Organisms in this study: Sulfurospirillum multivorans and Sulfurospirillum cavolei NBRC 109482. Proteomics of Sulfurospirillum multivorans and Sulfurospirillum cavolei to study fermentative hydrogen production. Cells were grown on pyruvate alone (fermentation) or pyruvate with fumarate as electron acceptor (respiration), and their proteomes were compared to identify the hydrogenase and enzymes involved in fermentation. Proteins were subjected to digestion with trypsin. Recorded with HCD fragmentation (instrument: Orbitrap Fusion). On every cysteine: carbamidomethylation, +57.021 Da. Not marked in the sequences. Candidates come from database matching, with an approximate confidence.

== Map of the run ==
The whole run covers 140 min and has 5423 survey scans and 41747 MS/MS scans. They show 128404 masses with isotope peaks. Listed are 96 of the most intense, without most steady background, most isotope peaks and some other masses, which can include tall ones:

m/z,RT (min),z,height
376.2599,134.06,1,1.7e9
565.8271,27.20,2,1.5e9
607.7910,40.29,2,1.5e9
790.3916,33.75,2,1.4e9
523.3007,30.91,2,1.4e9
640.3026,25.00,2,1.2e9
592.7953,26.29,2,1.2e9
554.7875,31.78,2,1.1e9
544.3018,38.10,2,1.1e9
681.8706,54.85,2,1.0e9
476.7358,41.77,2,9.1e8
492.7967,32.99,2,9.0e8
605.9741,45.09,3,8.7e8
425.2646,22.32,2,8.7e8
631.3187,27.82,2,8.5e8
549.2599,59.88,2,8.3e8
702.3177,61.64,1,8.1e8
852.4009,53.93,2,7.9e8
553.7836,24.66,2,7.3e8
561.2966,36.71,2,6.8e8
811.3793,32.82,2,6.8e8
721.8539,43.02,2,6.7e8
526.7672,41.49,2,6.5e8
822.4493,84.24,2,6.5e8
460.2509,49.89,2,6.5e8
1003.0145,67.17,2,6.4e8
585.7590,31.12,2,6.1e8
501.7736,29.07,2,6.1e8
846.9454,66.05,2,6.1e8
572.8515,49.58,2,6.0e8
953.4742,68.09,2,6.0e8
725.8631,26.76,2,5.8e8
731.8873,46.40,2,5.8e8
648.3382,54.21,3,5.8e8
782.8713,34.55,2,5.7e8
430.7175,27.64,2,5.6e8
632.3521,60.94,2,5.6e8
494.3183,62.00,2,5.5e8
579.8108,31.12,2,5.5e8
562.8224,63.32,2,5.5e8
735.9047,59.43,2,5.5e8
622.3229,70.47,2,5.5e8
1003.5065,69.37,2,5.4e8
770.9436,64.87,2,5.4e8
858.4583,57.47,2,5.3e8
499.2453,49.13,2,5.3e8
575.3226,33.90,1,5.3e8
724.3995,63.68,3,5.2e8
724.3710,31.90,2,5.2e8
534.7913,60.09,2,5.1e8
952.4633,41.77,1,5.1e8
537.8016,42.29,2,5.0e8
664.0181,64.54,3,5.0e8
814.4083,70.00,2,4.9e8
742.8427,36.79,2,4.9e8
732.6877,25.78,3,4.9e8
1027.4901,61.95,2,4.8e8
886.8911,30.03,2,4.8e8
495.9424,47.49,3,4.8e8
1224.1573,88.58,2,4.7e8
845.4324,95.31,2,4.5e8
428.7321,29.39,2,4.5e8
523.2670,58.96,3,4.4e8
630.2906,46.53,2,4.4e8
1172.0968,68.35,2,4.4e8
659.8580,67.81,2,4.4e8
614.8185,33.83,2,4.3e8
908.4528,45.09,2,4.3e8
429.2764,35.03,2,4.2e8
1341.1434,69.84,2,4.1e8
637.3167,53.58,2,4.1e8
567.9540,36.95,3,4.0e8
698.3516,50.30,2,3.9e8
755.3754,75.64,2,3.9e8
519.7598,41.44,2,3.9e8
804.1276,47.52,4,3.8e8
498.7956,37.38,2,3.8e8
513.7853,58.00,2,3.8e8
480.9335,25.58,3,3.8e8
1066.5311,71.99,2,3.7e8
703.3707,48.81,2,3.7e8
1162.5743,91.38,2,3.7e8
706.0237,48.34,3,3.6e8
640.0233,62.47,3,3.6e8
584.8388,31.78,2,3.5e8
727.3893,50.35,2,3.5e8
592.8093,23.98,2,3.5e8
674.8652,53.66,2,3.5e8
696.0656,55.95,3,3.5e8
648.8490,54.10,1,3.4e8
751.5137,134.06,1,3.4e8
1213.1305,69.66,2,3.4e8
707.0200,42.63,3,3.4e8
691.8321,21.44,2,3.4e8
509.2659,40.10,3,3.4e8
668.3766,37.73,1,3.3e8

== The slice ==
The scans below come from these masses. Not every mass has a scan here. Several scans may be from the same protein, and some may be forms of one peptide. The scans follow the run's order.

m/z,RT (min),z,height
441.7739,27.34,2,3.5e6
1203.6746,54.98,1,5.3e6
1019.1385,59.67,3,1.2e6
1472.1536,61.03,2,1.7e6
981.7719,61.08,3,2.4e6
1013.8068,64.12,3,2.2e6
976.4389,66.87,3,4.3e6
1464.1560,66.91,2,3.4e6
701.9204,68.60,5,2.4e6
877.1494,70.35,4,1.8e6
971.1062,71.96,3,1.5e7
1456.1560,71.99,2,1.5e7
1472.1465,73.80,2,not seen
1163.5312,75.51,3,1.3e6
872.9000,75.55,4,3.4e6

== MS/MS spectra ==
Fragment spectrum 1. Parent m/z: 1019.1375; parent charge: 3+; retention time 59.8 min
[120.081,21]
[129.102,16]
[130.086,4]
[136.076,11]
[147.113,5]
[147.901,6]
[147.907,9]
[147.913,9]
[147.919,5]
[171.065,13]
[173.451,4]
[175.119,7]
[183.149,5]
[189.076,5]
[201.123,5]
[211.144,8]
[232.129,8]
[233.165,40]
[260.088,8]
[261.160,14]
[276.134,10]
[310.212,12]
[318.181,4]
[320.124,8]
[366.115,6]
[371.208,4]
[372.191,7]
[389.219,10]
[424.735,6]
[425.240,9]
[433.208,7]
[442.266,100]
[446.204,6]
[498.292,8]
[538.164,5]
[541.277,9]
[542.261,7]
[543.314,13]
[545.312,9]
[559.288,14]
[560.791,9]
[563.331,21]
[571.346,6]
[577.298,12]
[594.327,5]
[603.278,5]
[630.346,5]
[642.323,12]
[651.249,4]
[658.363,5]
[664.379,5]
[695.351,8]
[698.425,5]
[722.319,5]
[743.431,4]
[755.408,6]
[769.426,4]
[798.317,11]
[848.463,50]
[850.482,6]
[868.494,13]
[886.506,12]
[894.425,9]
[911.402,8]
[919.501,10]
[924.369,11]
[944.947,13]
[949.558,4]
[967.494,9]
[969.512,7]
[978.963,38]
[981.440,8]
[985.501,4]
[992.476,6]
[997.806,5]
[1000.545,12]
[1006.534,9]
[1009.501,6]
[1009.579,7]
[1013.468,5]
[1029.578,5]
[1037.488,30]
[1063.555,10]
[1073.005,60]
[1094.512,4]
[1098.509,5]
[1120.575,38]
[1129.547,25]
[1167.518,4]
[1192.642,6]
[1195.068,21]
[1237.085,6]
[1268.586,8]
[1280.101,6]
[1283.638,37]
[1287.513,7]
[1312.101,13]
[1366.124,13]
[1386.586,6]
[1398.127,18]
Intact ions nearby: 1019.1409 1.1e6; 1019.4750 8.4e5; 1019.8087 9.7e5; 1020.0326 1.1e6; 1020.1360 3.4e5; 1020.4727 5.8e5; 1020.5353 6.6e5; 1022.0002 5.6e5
Assignments:
120.081 immonium F
129.102 y1-H2O
130.086 y1-NH3
136.076 immonium Y
147.113 y1
201.123 int SI
233.165 a2
260.088 int GDS
261.160 b2
318.181 b3
320.124 int FGD
366.115 int SM[+15.9949]M
424.735 y7^2
433.208 b4
560.791 y11^2
563.331 y4
603.278 b6-CH4SO
642.323 y12^2
664.379 y5
798.317 b7
848.463 y7
894.425 y17^2
911.402 b8
919.501 y8
944.947 y18^2
981.440 y28^3
997.806 parent-CH4SO^3
1006.534 y9
1013.468 parent-NH3^3
1037.488 y20^2
1063.555 y10
1073.005 y21^2
1120.575 y11
1129.547 y22^2
1167.518 b11
1195.068 y23^2
1280.101 y25-CH4SO^2
1283.638 y12
1312.101 y25^2
1366.124 y27-CH4SO^2
1398.127 y27^2
Possible peptides:
#1 LFGDSM[+15.9949]MIANATGCSSIYGGSAPSTPYRK, high
Source protein: Pyruvate-ferredoxin/flavodoxin oxidoreductase (por, A0AA86AQI5)

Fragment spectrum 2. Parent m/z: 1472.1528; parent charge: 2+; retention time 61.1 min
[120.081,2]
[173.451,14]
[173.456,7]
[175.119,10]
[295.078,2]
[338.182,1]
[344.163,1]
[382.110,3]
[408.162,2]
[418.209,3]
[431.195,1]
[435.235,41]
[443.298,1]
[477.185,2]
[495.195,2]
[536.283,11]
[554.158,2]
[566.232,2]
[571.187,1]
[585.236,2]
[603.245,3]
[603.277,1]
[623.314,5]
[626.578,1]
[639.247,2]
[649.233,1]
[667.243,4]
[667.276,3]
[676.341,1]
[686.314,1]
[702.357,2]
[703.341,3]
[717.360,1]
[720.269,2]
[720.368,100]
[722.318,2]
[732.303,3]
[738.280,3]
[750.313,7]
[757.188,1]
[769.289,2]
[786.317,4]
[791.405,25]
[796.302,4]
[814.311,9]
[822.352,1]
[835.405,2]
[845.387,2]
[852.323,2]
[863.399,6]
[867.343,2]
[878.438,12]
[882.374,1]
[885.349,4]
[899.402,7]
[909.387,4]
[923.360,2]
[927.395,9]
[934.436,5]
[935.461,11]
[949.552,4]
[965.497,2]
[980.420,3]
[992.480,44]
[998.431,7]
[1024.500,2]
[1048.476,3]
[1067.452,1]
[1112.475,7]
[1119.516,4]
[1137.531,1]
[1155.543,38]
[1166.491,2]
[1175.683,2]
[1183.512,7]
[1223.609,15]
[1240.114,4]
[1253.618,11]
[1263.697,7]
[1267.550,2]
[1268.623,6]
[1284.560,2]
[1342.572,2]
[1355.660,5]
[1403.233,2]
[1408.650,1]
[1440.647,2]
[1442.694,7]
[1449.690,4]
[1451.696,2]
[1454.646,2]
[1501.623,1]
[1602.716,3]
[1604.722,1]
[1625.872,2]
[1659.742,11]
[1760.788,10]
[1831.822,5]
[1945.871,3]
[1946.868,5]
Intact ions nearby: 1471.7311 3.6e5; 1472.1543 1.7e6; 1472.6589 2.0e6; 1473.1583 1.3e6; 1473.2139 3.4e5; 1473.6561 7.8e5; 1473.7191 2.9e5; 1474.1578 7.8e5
Assignments:
120.081 immonium F
175.119 y1
295.078 int M[+15.9949]M[+15.9949]
338.182 y2
382.110 int SM[+15.9949]M[+15.9949]
408.162 int M[+15.9949]M[+15.9949]I
418.209 y3-NH3
435.235 y3
495.195 int SM[+15.9949]M[+15.9949]I
536.283 y4
603.277 b6-CH4SO
623.314 y5
667.276 b6
702.357 y6-H2O
703.341 y6-NH3
720.368 y6
750.313 b7-CH4SO
786.317 a7
791.405 y7
796.302 b7-H2O
814.311 b7
863.399 b8-CH4SO
878.438 y8
899.402 a8
909.387 b8-H2O
927.395 b8
934.436 b9-CH4SO
935.461 y9
980.420 b9-H2O
992.480 y10
998.431 b9
1048.476 b10-CH4SO
1112.475 b10
1119.516 b11-CH4SO
1137.531 y11-H2O
1155.543 y11
1166.491 b11-NH3
1183.512 b11
1268.623 y12
1284.560 b12
1355.660 y13
1442.694 y14
1501.623 b14
1602.716 y15
1659.742 y16
1760.788 y17
1831.822 y18
1945.871 y19
1946.868 y19 isotope
Possible peptides:
#1 LFGDSM[+15.9949]M[+15.9949]IANATGCSSIYGGSAPSTPYR, very high
Source protein: Pyruvate-ferredoxin/flavodoxin oxidoreductase (por, A0AA86AQI5)

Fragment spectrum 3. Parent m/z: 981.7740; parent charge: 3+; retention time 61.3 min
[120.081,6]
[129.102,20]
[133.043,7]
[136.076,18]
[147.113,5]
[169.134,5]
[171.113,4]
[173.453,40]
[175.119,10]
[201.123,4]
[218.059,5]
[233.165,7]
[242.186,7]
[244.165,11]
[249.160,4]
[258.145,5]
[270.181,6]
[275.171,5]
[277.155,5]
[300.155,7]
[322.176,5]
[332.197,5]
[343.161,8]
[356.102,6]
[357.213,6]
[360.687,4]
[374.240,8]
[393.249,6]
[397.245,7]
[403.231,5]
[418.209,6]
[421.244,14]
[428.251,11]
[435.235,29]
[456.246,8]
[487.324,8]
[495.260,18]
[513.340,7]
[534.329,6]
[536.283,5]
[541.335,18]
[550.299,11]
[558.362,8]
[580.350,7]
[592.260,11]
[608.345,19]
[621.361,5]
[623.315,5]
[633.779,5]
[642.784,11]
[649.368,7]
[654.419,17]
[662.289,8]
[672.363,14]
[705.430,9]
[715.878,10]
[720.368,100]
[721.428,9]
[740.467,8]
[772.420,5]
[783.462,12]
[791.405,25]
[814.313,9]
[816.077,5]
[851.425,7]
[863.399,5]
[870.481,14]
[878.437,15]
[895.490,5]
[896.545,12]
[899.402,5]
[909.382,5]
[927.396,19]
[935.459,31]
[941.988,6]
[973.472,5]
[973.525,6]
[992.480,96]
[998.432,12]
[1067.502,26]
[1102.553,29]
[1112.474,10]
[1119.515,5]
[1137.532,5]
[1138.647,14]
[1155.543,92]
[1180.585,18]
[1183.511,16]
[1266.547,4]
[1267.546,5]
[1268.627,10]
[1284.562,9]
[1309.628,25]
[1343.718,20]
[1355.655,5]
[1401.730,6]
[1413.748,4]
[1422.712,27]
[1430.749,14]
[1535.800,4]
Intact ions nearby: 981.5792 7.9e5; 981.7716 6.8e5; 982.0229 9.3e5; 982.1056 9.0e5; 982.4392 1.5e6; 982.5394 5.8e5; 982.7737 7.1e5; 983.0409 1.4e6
Same neutral mass as scan 2, at another charge and at about the same time. Recurring here: that scan's y6, y7, y8, y9, y10, y11, y12 and y13.
Assignments:
120.081 immonium F
133.043 immonium C(cam)
136.076 immonium Y
175.119 y1
201.123 int SI
218.059 int GC
233.165 a2
249.160 int IY-CO
277.155 int IY
343.161 int SAPS
360.687 y6^2
418.209 y3-NH3
435.235 y3
536.283 y4
623.315 y5
720.368 y6
791.405 y7
814.313 b7
863.399 b8-CH4SO
878.437 y8
899.402 a8
909.382 b8-H2O
927.396 b8
935.459 y9
992.480 y10
998.432 b9
1112.474 b10
1119.515 b11-CH4SO
1137.532 y11-H2O
1155.543 y11
1183.511 b11
1266.547 b12-H2O
1267.546 b12-H2O isotope
1268.627 y12
1284.562 b12
1355.655 y13
Possible peptides:
#1 LFGDSM[+15.9949]M[+15.9949]IANATGCSSIYGGSAPSTPYR, very high
Source protein: Pyruvate-ferredoxin/flavodoxin oxidoreductase (por, A0AA86AQI5)

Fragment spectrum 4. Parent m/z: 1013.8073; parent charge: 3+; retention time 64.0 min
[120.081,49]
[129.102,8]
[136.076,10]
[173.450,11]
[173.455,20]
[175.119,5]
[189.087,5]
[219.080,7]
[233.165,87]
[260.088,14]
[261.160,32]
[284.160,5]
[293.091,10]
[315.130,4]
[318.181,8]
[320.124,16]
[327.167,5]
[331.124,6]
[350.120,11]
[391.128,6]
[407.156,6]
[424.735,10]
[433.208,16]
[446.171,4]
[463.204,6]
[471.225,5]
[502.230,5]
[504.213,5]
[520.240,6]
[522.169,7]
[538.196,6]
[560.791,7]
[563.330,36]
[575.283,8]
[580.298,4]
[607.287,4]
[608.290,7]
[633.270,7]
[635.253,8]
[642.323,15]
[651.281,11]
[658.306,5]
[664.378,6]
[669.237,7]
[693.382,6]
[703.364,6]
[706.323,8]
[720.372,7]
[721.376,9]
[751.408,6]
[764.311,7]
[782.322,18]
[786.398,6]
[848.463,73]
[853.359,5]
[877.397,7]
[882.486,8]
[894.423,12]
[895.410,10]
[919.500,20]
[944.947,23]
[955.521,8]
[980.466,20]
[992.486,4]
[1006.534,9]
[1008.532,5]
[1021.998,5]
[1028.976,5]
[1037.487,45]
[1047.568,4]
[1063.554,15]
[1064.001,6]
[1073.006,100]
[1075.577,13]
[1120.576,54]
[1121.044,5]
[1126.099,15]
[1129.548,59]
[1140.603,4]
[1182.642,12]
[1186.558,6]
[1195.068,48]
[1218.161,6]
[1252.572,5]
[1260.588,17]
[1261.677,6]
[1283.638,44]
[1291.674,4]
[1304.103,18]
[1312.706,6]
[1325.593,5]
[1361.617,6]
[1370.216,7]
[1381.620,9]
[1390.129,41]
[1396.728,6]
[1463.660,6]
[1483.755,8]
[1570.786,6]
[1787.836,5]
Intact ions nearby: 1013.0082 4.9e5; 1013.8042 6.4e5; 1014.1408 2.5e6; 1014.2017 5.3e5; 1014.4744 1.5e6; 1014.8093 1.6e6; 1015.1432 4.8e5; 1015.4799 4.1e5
Compared with scan 1, this peptide measures about 15.99 Da lighter. Shared peaks include scan 1's y12, y12^2, y17^2, y18^2, y20^2, y21^2, y22^2 and y23^2. Shifted by that mass, divided by the ion's charge: scan 1's b7 to 782.322, b8 to 895.410, y25^2 to 1304.103, y27^2 to 1390.129.
Assignments:
120.081 immonium F
129.102 y1-H2O
136.076 immonium Y
189.087 int ST
219.080 int SM
233.165 a2
260.088 int GDS
261.160 b2
318.181 b3
320.124 int FGD
350.120 int SMM
391.128 int GDSM
407.156 int FGDS
424.735 y7^2
433.208 b4
463.204 int SMMI
502.230 b5-H2O
520.240 b5
560.791 y11^2
563.330 y4
633.270 b6-H2O
642.323 y12^2
651.281 b6
664.378 y5
751.408 y6
764.311 b7-H2O
782.322 b7
848.463 y7
877.397 b8-H2O
894.423 y17^2
895.410 b8
919.500 y8
944.947 y18^2
980.466 y19^2
1006.534 y9
1028.976 y20-NH3^2
1037.487 y20^2
1063.554 y10
1064.001 y21-H2O^2
1073.006 y21^2
1120.576 y11
1121.044 y22-NH3^2
1129.548 y22^2
1186.558 y23-NH3^2
1195.068 y23^2
1252.572 b12
1260.588 y24^2
1283.638 y12
1304.103 y25^2
1361.617 y26^2
1381.620 y27-NH3^2
1390.129 y27^2
1396.728 y13
1463.660 y28^2
1483.755 y14
1570.786 y15
1787.836 y17
Possible peptides:
#1 LFGDSMMIANATGCSSIYGGSAPSTPYRK, very high
Source protein: Pyruvate-ferredoxin/flavodoxin oxidoreductase (por, A0AA86AQI5)

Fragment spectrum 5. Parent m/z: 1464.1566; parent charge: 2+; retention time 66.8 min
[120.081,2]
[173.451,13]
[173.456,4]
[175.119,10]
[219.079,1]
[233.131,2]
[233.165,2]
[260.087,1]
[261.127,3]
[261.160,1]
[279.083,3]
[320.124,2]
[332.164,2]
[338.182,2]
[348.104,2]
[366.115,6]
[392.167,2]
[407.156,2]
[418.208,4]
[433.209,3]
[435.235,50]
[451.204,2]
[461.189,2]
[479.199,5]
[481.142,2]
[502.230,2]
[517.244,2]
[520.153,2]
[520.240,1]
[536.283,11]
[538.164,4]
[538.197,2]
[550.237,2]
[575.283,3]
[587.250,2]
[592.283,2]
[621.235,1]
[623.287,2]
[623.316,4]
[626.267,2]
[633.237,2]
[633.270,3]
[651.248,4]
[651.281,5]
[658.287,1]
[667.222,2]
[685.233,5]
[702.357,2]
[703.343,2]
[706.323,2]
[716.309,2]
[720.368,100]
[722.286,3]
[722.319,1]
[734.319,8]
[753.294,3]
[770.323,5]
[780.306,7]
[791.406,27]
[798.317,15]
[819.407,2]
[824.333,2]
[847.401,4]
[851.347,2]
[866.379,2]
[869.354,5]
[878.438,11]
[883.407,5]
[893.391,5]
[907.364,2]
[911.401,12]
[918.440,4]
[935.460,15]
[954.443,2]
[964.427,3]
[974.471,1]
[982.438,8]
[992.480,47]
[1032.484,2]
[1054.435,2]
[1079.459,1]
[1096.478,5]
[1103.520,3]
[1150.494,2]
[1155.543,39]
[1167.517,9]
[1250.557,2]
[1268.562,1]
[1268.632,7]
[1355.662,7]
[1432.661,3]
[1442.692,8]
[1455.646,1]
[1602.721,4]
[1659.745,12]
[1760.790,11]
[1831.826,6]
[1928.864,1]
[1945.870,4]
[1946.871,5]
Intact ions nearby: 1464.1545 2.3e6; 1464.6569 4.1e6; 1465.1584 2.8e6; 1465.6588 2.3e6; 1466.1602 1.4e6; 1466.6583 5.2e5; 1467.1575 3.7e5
Against scan 2, the neutral mass is about 15.99 Da lighter. Recurring here: scan 2's y12, y13, y14, y15, y16, y17, y18 and y19. Shifted by that mass: that scan's b6 to 651.281, b7 to 798.317, b8 to 911.401, b9 to 982.438, b10 to 1096.478.
Assignments:
120.081 immonium F
175.119 y1
219.079 int SM
233.131 int M[+15.9949]I-CO
233.165 a2
260.087 int GDS
261.127 int M[+15.9949]I
261.160 b2
279.083 int MM[+15.9949]
320.124 int FGD
332.164 int M[+15.9949]IA
338.182 y2
348.104 int SMM[+15.9949]-H2O
366.115 int SMM[+15.9949]
392.167 int MM[+15.9949]I
407.156 int FGDS
418.208 y3-NH3
433.209 b4
435.235 y3
479.199 int SMM[+15.9949]I
481.142 int DSMM[+15.9949]
502.230 b5-H2O
520.240 b5
536.283 y4
623.287 a6
623.316 y5
633.270 b6-H2O
651.281 b6
702.357 y6-H2O
703.343 y6-NH3
720.368 y6
734.319 b7-CH4SO
770.323 a7
780.306 b7-H2O
791.406 y7
798.317 b7
847.401 b8-CH4SO
878.438 y8
883.407 a8
893.391 b8-H2O
911.401 b8
918.440 y9-NH3
935.460 y9
954.443 a9
964.427 b9-H2O
974.471 y10-H2O
982.438 b9
992.480 y10
1032.484 b10-CH4SO
1079.459 b10-NH3
1096.478 b10
1103.520 b11-CH4SO
1150.494 b11-NH3
1155.543 y11
1167.517 b11
1250.557 b12-H2O
1268.562 b12
1268.632 y12
1355.662 y13
1442.692 y14
1455.646 parent-NH3^2
1602.721 y15
1659.745 y16
1760.790 y17
1831.826 y18
1928.864 b19-CH4SO
1945.870 y19
1946.871 y19 isotope
Possible peptides:
#1 LFGDSMM[+15.9949]IANATGCSSIYGGSAPSTPYR, very high
Source protein: Pyruvate-ferredoxin/flavodoxin oxidoreductase (por, A0AA86AQI5)

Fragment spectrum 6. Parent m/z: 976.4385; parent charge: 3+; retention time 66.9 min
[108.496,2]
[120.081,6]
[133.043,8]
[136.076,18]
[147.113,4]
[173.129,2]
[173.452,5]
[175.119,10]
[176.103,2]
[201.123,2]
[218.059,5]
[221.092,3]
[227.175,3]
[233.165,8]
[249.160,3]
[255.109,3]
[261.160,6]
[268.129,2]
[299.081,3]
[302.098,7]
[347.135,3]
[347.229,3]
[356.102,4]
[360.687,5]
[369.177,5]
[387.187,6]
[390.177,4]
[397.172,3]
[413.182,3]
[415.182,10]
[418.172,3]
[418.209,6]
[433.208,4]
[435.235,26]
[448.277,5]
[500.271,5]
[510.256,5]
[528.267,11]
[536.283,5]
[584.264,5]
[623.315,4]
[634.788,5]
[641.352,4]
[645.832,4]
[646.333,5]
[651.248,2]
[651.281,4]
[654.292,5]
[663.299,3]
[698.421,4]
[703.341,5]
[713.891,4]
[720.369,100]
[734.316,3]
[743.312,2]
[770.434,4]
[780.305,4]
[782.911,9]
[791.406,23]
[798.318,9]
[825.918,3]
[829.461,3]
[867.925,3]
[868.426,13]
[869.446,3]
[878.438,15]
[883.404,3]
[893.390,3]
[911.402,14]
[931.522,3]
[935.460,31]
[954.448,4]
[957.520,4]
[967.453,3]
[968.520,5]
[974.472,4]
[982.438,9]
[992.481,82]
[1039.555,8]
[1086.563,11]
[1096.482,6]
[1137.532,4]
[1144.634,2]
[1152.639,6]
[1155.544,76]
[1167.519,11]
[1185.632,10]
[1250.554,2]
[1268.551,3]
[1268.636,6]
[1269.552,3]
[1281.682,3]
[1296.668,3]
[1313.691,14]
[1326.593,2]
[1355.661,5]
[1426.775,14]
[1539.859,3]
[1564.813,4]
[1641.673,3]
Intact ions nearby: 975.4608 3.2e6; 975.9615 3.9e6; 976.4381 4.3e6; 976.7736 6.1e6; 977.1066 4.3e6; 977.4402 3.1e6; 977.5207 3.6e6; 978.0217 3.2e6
The same neutral mass as scan 5, in a different charge state and at about the same time. Recurring here: that scan's y6, y7, y8, y9, y10, y11, y12 and y13.
Assignments:
120.081 immonium F
133.043 immonium C(cam)
136.076 immonium Y
173.129 int SI-CO
175.119 y1
201.123 int SI
218.059 int GC
221.092 int YG
233.165 a2
261.160 b2
360.687 y6^2
418.209 y3-NH3
433.208 b4
435.235 y3
536.283 y4
623.315 y5
651.281 b6
703.341 y6-NH3
720.369 y6
734.316 b7-CH4SO
780.305 b7-H2O
791.406 y7
798.318 b7
878.438 y8
883.404 a8
893.390 b8-H2O
911.402 b8
935.460 y9
954.448 a9
974.472 y10-H2O
982.438 b9
992.481 y10
1096.482 b10
1137.532 y11-H2O
1155.544 y11
1167.519 b11
1250.554 b12-H2O
1268.636 y12
1355.661 y13
1641.673 b16-H2O
Possible peptides:
#1 LFGDSMM[+15.9949]IANATGCSSIYGGSAPSTPYR, high
#2 LFGDSM[+15.9949]MIANATGCSSIYGGSAPSTPYR, very low
Source protein: Pyruvate-ferredoxin/flavodoxin oxidoreductase (por, A0AA86AQI5)

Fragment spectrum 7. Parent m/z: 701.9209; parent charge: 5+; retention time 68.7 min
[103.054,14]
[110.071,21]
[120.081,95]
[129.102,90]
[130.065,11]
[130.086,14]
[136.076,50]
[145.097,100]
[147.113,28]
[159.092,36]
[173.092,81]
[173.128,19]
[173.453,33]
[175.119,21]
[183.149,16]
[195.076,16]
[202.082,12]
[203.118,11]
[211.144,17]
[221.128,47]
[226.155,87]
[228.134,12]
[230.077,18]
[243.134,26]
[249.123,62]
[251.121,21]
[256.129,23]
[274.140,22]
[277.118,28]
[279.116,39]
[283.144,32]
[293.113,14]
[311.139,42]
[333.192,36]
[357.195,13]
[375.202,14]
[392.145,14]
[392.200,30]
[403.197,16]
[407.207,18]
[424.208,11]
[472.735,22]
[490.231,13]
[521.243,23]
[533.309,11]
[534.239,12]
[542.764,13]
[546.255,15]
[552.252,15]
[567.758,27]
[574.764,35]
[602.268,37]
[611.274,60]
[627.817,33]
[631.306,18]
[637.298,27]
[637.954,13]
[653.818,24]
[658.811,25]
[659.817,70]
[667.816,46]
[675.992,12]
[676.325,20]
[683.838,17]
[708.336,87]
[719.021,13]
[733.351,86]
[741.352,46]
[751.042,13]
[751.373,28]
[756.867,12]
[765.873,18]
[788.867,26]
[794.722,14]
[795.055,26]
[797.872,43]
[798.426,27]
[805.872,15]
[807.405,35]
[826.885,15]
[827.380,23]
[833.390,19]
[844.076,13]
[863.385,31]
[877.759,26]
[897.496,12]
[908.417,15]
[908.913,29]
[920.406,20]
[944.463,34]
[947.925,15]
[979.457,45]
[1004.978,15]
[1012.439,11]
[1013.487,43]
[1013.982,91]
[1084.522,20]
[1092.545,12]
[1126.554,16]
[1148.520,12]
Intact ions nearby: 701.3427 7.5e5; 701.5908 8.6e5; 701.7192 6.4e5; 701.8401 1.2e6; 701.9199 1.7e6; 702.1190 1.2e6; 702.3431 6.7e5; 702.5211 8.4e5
Assignments:
110.071 immonium H
120.081 immonium F
159.092 immonium W
175.119 y1
202.082 a2
228.134 int GLG
230.077 b2
375.202 int FGLG
392.145 int FED
407.207 y3
472.735 y8^2
534.239 b5-H2O
542.764 y10-CH4SO^2
546.255 y9^2
552.252 b5
567.758 b11^2
574.764 y10^2
602.268 b12-H2O^2
611.274 b12^2
627.817 y12-CH4SO^2
631.306 y11^2
637.298 y5
658.811 b13-H2O^2
659.817 y12^2
667.816 b13^2
708.336 y6
733.351 y13^2
741.352 b14^2
765.873 y14-CH4SO^2
788.867 y14-H2O^2
797.872 y14^2
805.872 b15^2
807.405 y7
833.390 y15^2
863.385 b16^2
920.406 b17^2
944.463 y8
947.925 y17^2
1012.439 y18^2
1084.522 y10-CH4SO
1148.520 y10
Possible peptides:
#1 NDKGHGPAWGNSLFEDNAEFGLGM[+15.9949]HVATETMR with an M+1 precursor, very high
Source protein: Pyruvate-ferredoxin/flavodoxin oxidoreductase (por, A0AA86AQI5)

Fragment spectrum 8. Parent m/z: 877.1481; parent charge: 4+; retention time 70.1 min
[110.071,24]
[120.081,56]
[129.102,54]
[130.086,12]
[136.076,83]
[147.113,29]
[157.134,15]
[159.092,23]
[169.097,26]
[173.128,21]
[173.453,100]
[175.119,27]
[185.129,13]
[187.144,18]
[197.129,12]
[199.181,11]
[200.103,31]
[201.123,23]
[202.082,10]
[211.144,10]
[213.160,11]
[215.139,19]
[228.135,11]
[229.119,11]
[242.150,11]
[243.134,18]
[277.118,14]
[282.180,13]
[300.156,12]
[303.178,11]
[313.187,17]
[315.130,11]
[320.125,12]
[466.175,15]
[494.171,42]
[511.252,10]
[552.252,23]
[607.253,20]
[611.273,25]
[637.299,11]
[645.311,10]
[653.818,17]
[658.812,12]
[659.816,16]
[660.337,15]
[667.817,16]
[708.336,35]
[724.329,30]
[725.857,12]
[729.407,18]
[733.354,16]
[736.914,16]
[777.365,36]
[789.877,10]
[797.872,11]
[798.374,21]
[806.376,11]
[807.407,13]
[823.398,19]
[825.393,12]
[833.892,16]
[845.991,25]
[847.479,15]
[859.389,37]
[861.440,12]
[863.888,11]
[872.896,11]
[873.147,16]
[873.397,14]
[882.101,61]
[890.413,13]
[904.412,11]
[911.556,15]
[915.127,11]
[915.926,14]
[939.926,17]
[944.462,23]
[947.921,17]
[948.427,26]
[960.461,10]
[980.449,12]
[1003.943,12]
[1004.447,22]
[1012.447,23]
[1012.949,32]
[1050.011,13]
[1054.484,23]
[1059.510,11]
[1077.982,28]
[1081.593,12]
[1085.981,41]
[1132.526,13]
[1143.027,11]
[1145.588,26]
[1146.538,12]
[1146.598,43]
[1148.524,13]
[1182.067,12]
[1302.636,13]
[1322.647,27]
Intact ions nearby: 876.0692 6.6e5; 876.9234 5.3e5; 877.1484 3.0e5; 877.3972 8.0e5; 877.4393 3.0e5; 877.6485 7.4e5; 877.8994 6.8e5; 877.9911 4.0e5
Assignments:
110.071 immonium H
120.081 immonium F
159.092 immonium W
175.119 y1
202.082 a2
228.135 int GLG
315.130 int NAE
552.252 b5
611.273 b12^2
637.299 y5
658.812 b13-H2O^2
659.816 y12^2
667.817 b13^2
708.336 y6
724.329 y19^3
733.354 y13^2
777.365 b8
797.872 y14^2
798.374 y14^2 isotope
807.407 y7
890.413 y16^2
915.926 y17-CH4SO^2
944.462 y8
947.921 y17^2
948.427 y17^2 isotope
980.449 y18-CH4SO^2
1003.943 y18-NH3^2
1004.447 y18-NH3^2 isotope
1012.447 y18^2
1012.949 y18^2 isotope
1085.981 y19^2
1148.524 y10
Possible peptides:
#1 NDKGHGPAWGNSLFEDNAEFGLGM[+15.9949]HVATETMR with an M+1 precursor, moderate
#2 NDKGHGPAWGNSLFEDNAEFGLGMH[+15.9949]VATETMR with an M+1 precursor, very low
Source protein: Pyruvate-ferredoxin/flavodoxin oxidoreductase (por, A0AA86AQI5)

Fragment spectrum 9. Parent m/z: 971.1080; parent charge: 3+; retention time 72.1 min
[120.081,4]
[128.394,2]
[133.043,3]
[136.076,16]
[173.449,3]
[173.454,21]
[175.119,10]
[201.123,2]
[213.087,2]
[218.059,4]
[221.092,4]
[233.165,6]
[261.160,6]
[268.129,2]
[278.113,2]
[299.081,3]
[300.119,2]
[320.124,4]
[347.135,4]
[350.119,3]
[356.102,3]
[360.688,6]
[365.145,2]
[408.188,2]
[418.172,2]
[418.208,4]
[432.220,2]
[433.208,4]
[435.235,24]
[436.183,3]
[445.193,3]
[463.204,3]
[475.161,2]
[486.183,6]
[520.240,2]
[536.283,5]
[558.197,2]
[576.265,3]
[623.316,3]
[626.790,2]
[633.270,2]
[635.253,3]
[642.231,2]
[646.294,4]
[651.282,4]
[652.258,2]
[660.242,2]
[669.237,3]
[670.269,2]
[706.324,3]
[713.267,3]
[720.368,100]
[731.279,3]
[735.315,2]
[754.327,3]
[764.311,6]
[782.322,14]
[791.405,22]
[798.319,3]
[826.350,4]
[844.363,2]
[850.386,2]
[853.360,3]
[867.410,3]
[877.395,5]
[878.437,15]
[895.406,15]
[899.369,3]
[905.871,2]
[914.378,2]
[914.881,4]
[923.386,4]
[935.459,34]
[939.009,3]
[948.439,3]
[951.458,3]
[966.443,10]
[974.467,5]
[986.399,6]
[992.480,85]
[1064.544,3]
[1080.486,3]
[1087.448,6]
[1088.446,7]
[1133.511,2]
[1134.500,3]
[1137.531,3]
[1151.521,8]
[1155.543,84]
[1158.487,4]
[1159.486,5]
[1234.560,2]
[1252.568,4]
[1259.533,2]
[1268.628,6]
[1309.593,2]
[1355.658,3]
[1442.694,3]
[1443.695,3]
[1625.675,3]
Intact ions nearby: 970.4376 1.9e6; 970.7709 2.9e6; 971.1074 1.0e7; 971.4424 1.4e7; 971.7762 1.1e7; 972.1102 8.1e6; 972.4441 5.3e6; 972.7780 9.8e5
Relative to scan 6, the neutral mass is about 15.99 Da lighter. Recurring here: scan 6's y6^2, y7, y8, y9, y10, y11, y12 and y13. Shifted by that mass: scan 6's b7 to 782.322, b8 to 895.406, b9 to 966.443, b10 to 1080.486, b11 to 1151.521.
Assignments:
120.081 immonium F
133.043 immonium C(cam)
136.076 immonium Y
175.119 y1
201.123 int SI
218.059 int GC
221.092 int YG
233.165 a2
261.160 b2
278.113 int YGG
320.124 int FGD
350.119 int SMM
360.688 y6^2
365.145 int YGGS
418.208 y3-NH3
433.208 b4
435.235 y3
463.204 int SMMI
520.240 b5
536.283 y4
623.316 y5
633.270 b6-H2O
651.282 b6
720.368 y6
754.327 a7
764.311 b7-H2O
782.322 b7
791.405 y7
867.410 a8
877.395 b8-H2O
878.437 y8
895.406 b8
935.459 y9
948.439 b9-H2O
966.443 b9
974.467 y10-H2O
992.480 y10
1080.486 b10
1133.511 b11-H2O
1134.500 b11-NH3
1137.531 y11-H2O
1151.521 b11
1155.543 y11
1234.560 b12-H2O
1252.568 b12
1268.628 y12
1309.593 b13
1355.658 y13
1442.694 y14
1443.695 y14 isotope
1625.675 b16-H2O
Possible peptides:
#1 LFGDSMMIANATGCSSIYGGSAPSTPYR, very high
Source protein: Pyruvate-ferredoxin/flavodoxin oxidoreductase (por, A0AA86AQI5)

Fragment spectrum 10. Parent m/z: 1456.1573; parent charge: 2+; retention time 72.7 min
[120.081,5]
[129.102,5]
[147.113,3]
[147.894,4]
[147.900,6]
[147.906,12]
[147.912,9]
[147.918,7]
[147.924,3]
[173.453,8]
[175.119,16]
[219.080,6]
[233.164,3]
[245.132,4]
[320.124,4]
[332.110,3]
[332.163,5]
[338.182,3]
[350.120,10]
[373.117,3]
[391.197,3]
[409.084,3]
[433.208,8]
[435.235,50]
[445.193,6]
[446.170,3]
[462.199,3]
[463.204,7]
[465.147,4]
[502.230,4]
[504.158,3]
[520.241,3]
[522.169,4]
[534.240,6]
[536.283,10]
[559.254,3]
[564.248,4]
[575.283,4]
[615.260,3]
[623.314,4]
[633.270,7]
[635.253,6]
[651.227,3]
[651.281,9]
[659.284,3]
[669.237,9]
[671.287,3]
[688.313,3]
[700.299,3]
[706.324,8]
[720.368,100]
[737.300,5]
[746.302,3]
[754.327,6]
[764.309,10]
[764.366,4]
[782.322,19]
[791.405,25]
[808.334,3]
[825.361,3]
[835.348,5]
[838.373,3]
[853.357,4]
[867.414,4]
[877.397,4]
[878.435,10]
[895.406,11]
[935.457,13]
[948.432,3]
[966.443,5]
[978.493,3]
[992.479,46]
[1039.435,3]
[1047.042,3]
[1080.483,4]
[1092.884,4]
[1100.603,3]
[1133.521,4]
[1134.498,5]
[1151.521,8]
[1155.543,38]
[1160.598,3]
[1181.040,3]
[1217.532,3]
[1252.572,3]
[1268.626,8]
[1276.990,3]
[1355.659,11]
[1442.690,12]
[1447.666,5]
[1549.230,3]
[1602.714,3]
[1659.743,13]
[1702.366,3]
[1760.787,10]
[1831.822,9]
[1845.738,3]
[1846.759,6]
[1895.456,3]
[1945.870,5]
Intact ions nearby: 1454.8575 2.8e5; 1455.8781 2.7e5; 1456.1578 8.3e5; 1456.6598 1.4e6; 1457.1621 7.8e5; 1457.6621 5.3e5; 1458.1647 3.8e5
The same neutral mass as scan 9, in a different charge state. Shared peaks include that scan's y7, y8, y9, y10, y11, y12, y13 and y14.
Assignments:
120.081 immonium F
175.119 y1
219.080 int SM
233.164 a2
245.132 int MI
320.124 int FGD
332.110 int SMM-H2O
338.182 y2
350.120 int SMM
391.197 int IYGG
433.208 b4
435.235 y3
463.204 int SMMI
465.147 int DSMM
502.230 b5-H2O
520.241 b5
536.283 y4
623.314 y5
633.270 b6-H2O
651.281 b6
720.368 y6
754.327 a7
764.309 b7-H2O
782.322 b7
791.405 y7
867.414 a8
877.397 b8-H2O
878.435 y8
895.406 b8
935.457 y9
948.432 b9-H2O
966.443 b9
992.479 y10
1080.483 b10
1133.521 b11-H2O
1134.498 b11-NH3
1151.521 b11
1155.543 y11
1252.572 b12
1268.626 y12
1355.659 y13
1442.690 y14
1602.714 y15
1659.743 y16
1760.787 y17
1831.822 y18
1945.870 y19
Possible peptides:
#1 LFGDSMMIANATGCSSIYGGSAPSTPYR, very high
Source protein: Pyruvate-ferredoxin/flavodoxin oxidoreductase (por, A0AA86AQI5)

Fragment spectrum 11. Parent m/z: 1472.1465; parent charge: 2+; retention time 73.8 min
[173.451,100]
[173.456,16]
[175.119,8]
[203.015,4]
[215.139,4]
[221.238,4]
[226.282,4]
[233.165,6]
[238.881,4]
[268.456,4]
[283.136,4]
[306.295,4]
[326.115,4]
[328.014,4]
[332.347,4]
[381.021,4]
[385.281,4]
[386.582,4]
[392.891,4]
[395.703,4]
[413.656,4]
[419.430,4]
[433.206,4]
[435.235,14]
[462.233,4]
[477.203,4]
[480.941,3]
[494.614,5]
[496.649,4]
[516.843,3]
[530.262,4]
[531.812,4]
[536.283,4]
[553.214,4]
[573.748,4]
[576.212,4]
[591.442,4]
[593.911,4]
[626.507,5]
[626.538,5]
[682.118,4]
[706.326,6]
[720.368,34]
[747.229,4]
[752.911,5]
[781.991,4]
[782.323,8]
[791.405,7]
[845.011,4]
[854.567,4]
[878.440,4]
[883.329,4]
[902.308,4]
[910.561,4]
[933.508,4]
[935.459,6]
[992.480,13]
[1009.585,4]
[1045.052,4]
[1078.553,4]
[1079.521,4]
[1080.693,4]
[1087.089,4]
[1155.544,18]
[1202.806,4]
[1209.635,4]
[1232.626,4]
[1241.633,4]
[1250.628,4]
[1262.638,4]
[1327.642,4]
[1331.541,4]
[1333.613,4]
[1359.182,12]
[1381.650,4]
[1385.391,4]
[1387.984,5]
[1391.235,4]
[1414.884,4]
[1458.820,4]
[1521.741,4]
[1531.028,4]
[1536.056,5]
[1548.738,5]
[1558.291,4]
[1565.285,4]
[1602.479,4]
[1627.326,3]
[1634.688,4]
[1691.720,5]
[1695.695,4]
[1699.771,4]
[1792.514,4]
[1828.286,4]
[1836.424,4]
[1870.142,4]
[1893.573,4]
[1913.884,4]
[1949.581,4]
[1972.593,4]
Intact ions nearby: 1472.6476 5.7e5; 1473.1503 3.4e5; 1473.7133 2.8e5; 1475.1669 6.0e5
The same precursor as scan 2, but 13 min later. The peaks in common include scan 2's y3, y4, y6, y7, y8, y9, y10 and y11.
Assignments:
175.119 y1
233.165 a2
433.206 b4
435.235 y3
536.283 y4
720.368 y6
791.405 y7
878.440 y8
935.459 y9
992.480 y10
1155.544 y11
1250.628 y12-H2O
Possible peptides:
#1 LFGDSM[+15.9949]M[+15.9949]IANATGCSSIYGGSAPSTPYR, high
Source protein: Pyruvate-ferredoxin/flavodoxin oxidoreductase (por, A0AA86AQI5)

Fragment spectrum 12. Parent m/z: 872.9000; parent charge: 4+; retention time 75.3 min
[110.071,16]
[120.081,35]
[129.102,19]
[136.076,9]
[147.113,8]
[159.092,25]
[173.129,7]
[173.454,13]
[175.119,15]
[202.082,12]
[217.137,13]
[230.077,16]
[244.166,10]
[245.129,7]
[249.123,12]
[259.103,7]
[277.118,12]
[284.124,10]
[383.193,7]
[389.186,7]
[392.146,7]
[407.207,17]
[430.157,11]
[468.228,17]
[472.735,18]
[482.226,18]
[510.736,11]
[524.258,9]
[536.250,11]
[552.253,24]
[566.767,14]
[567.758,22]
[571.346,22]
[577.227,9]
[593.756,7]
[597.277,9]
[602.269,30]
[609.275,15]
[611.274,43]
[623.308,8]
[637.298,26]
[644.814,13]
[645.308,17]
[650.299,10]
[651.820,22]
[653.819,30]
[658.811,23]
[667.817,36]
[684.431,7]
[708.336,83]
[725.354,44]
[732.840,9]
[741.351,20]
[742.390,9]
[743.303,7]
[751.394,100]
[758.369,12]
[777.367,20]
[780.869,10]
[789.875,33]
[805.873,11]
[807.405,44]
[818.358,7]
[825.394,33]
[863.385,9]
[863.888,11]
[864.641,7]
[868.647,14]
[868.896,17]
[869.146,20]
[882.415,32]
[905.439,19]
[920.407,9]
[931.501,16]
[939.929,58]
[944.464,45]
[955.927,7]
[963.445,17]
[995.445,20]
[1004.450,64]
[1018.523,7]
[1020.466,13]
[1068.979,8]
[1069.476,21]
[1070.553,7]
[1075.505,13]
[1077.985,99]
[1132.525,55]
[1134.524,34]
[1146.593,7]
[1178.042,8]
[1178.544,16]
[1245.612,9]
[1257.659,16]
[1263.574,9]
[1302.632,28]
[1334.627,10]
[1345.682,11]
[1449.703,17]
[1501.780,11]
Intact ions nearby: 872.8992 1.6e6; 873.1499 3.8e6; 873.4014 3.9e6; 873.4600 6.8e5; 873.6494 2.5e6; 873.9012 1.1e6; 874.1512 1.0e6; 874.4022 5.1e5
Assignments:
110.071 immonium H
120.081 immonium F
159.092 immonium W
175.119 y1
202.082 a2
230.077 b2
249.123 int FE-CO
259.103 int GNS
277.118 int FE
389.186 b8^2
392.146 int FED
407.207 y3
430.157 int EDNA
472.735 y8^2
482.226 b9^2
510.736 b10^2
524.258 a5
536.250 y4
552.253 b5
566.767 y10^2
567.758 b11^2
602.269 b12-H2O^2
609.275 b6
611.274 b12^2
623.308 y11^2
637.298 y5
651.820 y12^2
658.811 b13-H2O^2
667.817 b13^2
708.336 y6
725.354 y13^2
732.840 b14-NH3^2
741.351 b14^2
777.367 b8
780.869 y14-H2O^2
789.875 y14^2
805.873 b15^2
807.405 y7
825.394 y15^2
863.385 b16^2
863.888 b16^2 isotope
868.647 parent-NH3^4
868.896 parent-NH3^4 isotope
869.146 parent-NH3^4 2nd isotope
882.415 y16^2
920.407 b17^2
939.929 y17^2
944.464 y8
955.927 b18^2
963.445 b9
995.445 y18-H2O^2
1004.450 y18^2
1020.466 b10
1068.979 y19-H2O^2
1069.476 y19-NH3^2
1075.505 y9
1077.985 y19^2
1132.525 y10
1178.042 y21^2
1178.544 y21^2 isotope
1245.612 y11
1263.574 y23^2
1302.632 y12
1334.627 b13
1449.703 y13
Possible peptides:
#1 NDKGHGPAWGNSLFEDNAEFGLGMHVATETMR, very high
Source protein: Pyruvate-ferredoxin/flavodoxin oxidoreductase (por, A0AA86AQI5)
Probable second peptide in the scan: MIPFSDEELLPVVEK (2+, m/z 873.46): y1 147.113, y5 571.346, y6 684.431, y11 1257.659, y13 1501.780

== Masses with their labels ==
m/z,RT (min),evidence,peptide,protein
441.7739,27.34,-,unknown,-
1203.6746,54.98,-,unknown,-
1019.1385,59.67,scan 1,LFGDSM[+15.9949]MIANATGCSSIYGGSAPSTPYRK,por
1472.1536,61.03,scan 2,LFGDSM[+15.9949]M[+15.9949]IANATGCSSIYGGSAPSTPYR,por
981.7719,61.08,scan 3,LFGDSM[+15.9949]M[+15.9949]IANATGCSSIYGGSAPSTPYR,por
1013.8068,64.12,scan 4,LFGDSMMIANATGCSSIYGGSAPSTPYRK,por
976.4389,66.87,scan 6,LFGDSMM[+15.9949]IANATGCSSIYGGSAPSTPYR (site uncertain),por
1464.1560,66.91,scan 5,LFGDSMM[+15.9949]IANATGCSSIYGGSAPSTPYR,por
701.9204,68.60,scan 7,NDKGHGPAWGNSLFEDNAEFGLGM[+15.9949]HVATETMR with an M+1 precursor,por
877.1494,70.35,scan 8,NDKGHGPAWGNSLFEDNAEFGLGM[+15.9949]HVATETMR with an M+1 precursor (site uncertain),por
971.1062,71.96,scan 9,LFGDSMMIANATGCSSIYGGSAPSTPYR,por
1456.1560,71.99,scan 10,LFGDSMMIANATGCSSIYGGSAPSTPYR,por
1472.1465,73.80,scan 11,LFGDSM[+15.9949]M[+15.9949]IANATGCSSIYGGSAPSTPYR,por
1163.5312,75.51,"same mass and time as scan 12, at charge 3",NDKGHGPAWGNSLFEDNAEFGLGMHVATETMR,por
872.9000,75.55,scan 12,NDKGHGPAWGNSLFEDNAEFGLGMHVATETMR,por

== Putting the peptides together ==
- Scans 1, 2, 3, 4, 5, 6, 7, 8, 9, 10, 11 and 12: 3 peptides of Pyruvate-ferredoxin/flavodoxin oxidoreductase (por, A0AA86AQI5). These scans cover residues 835-895 of its 1187 residues.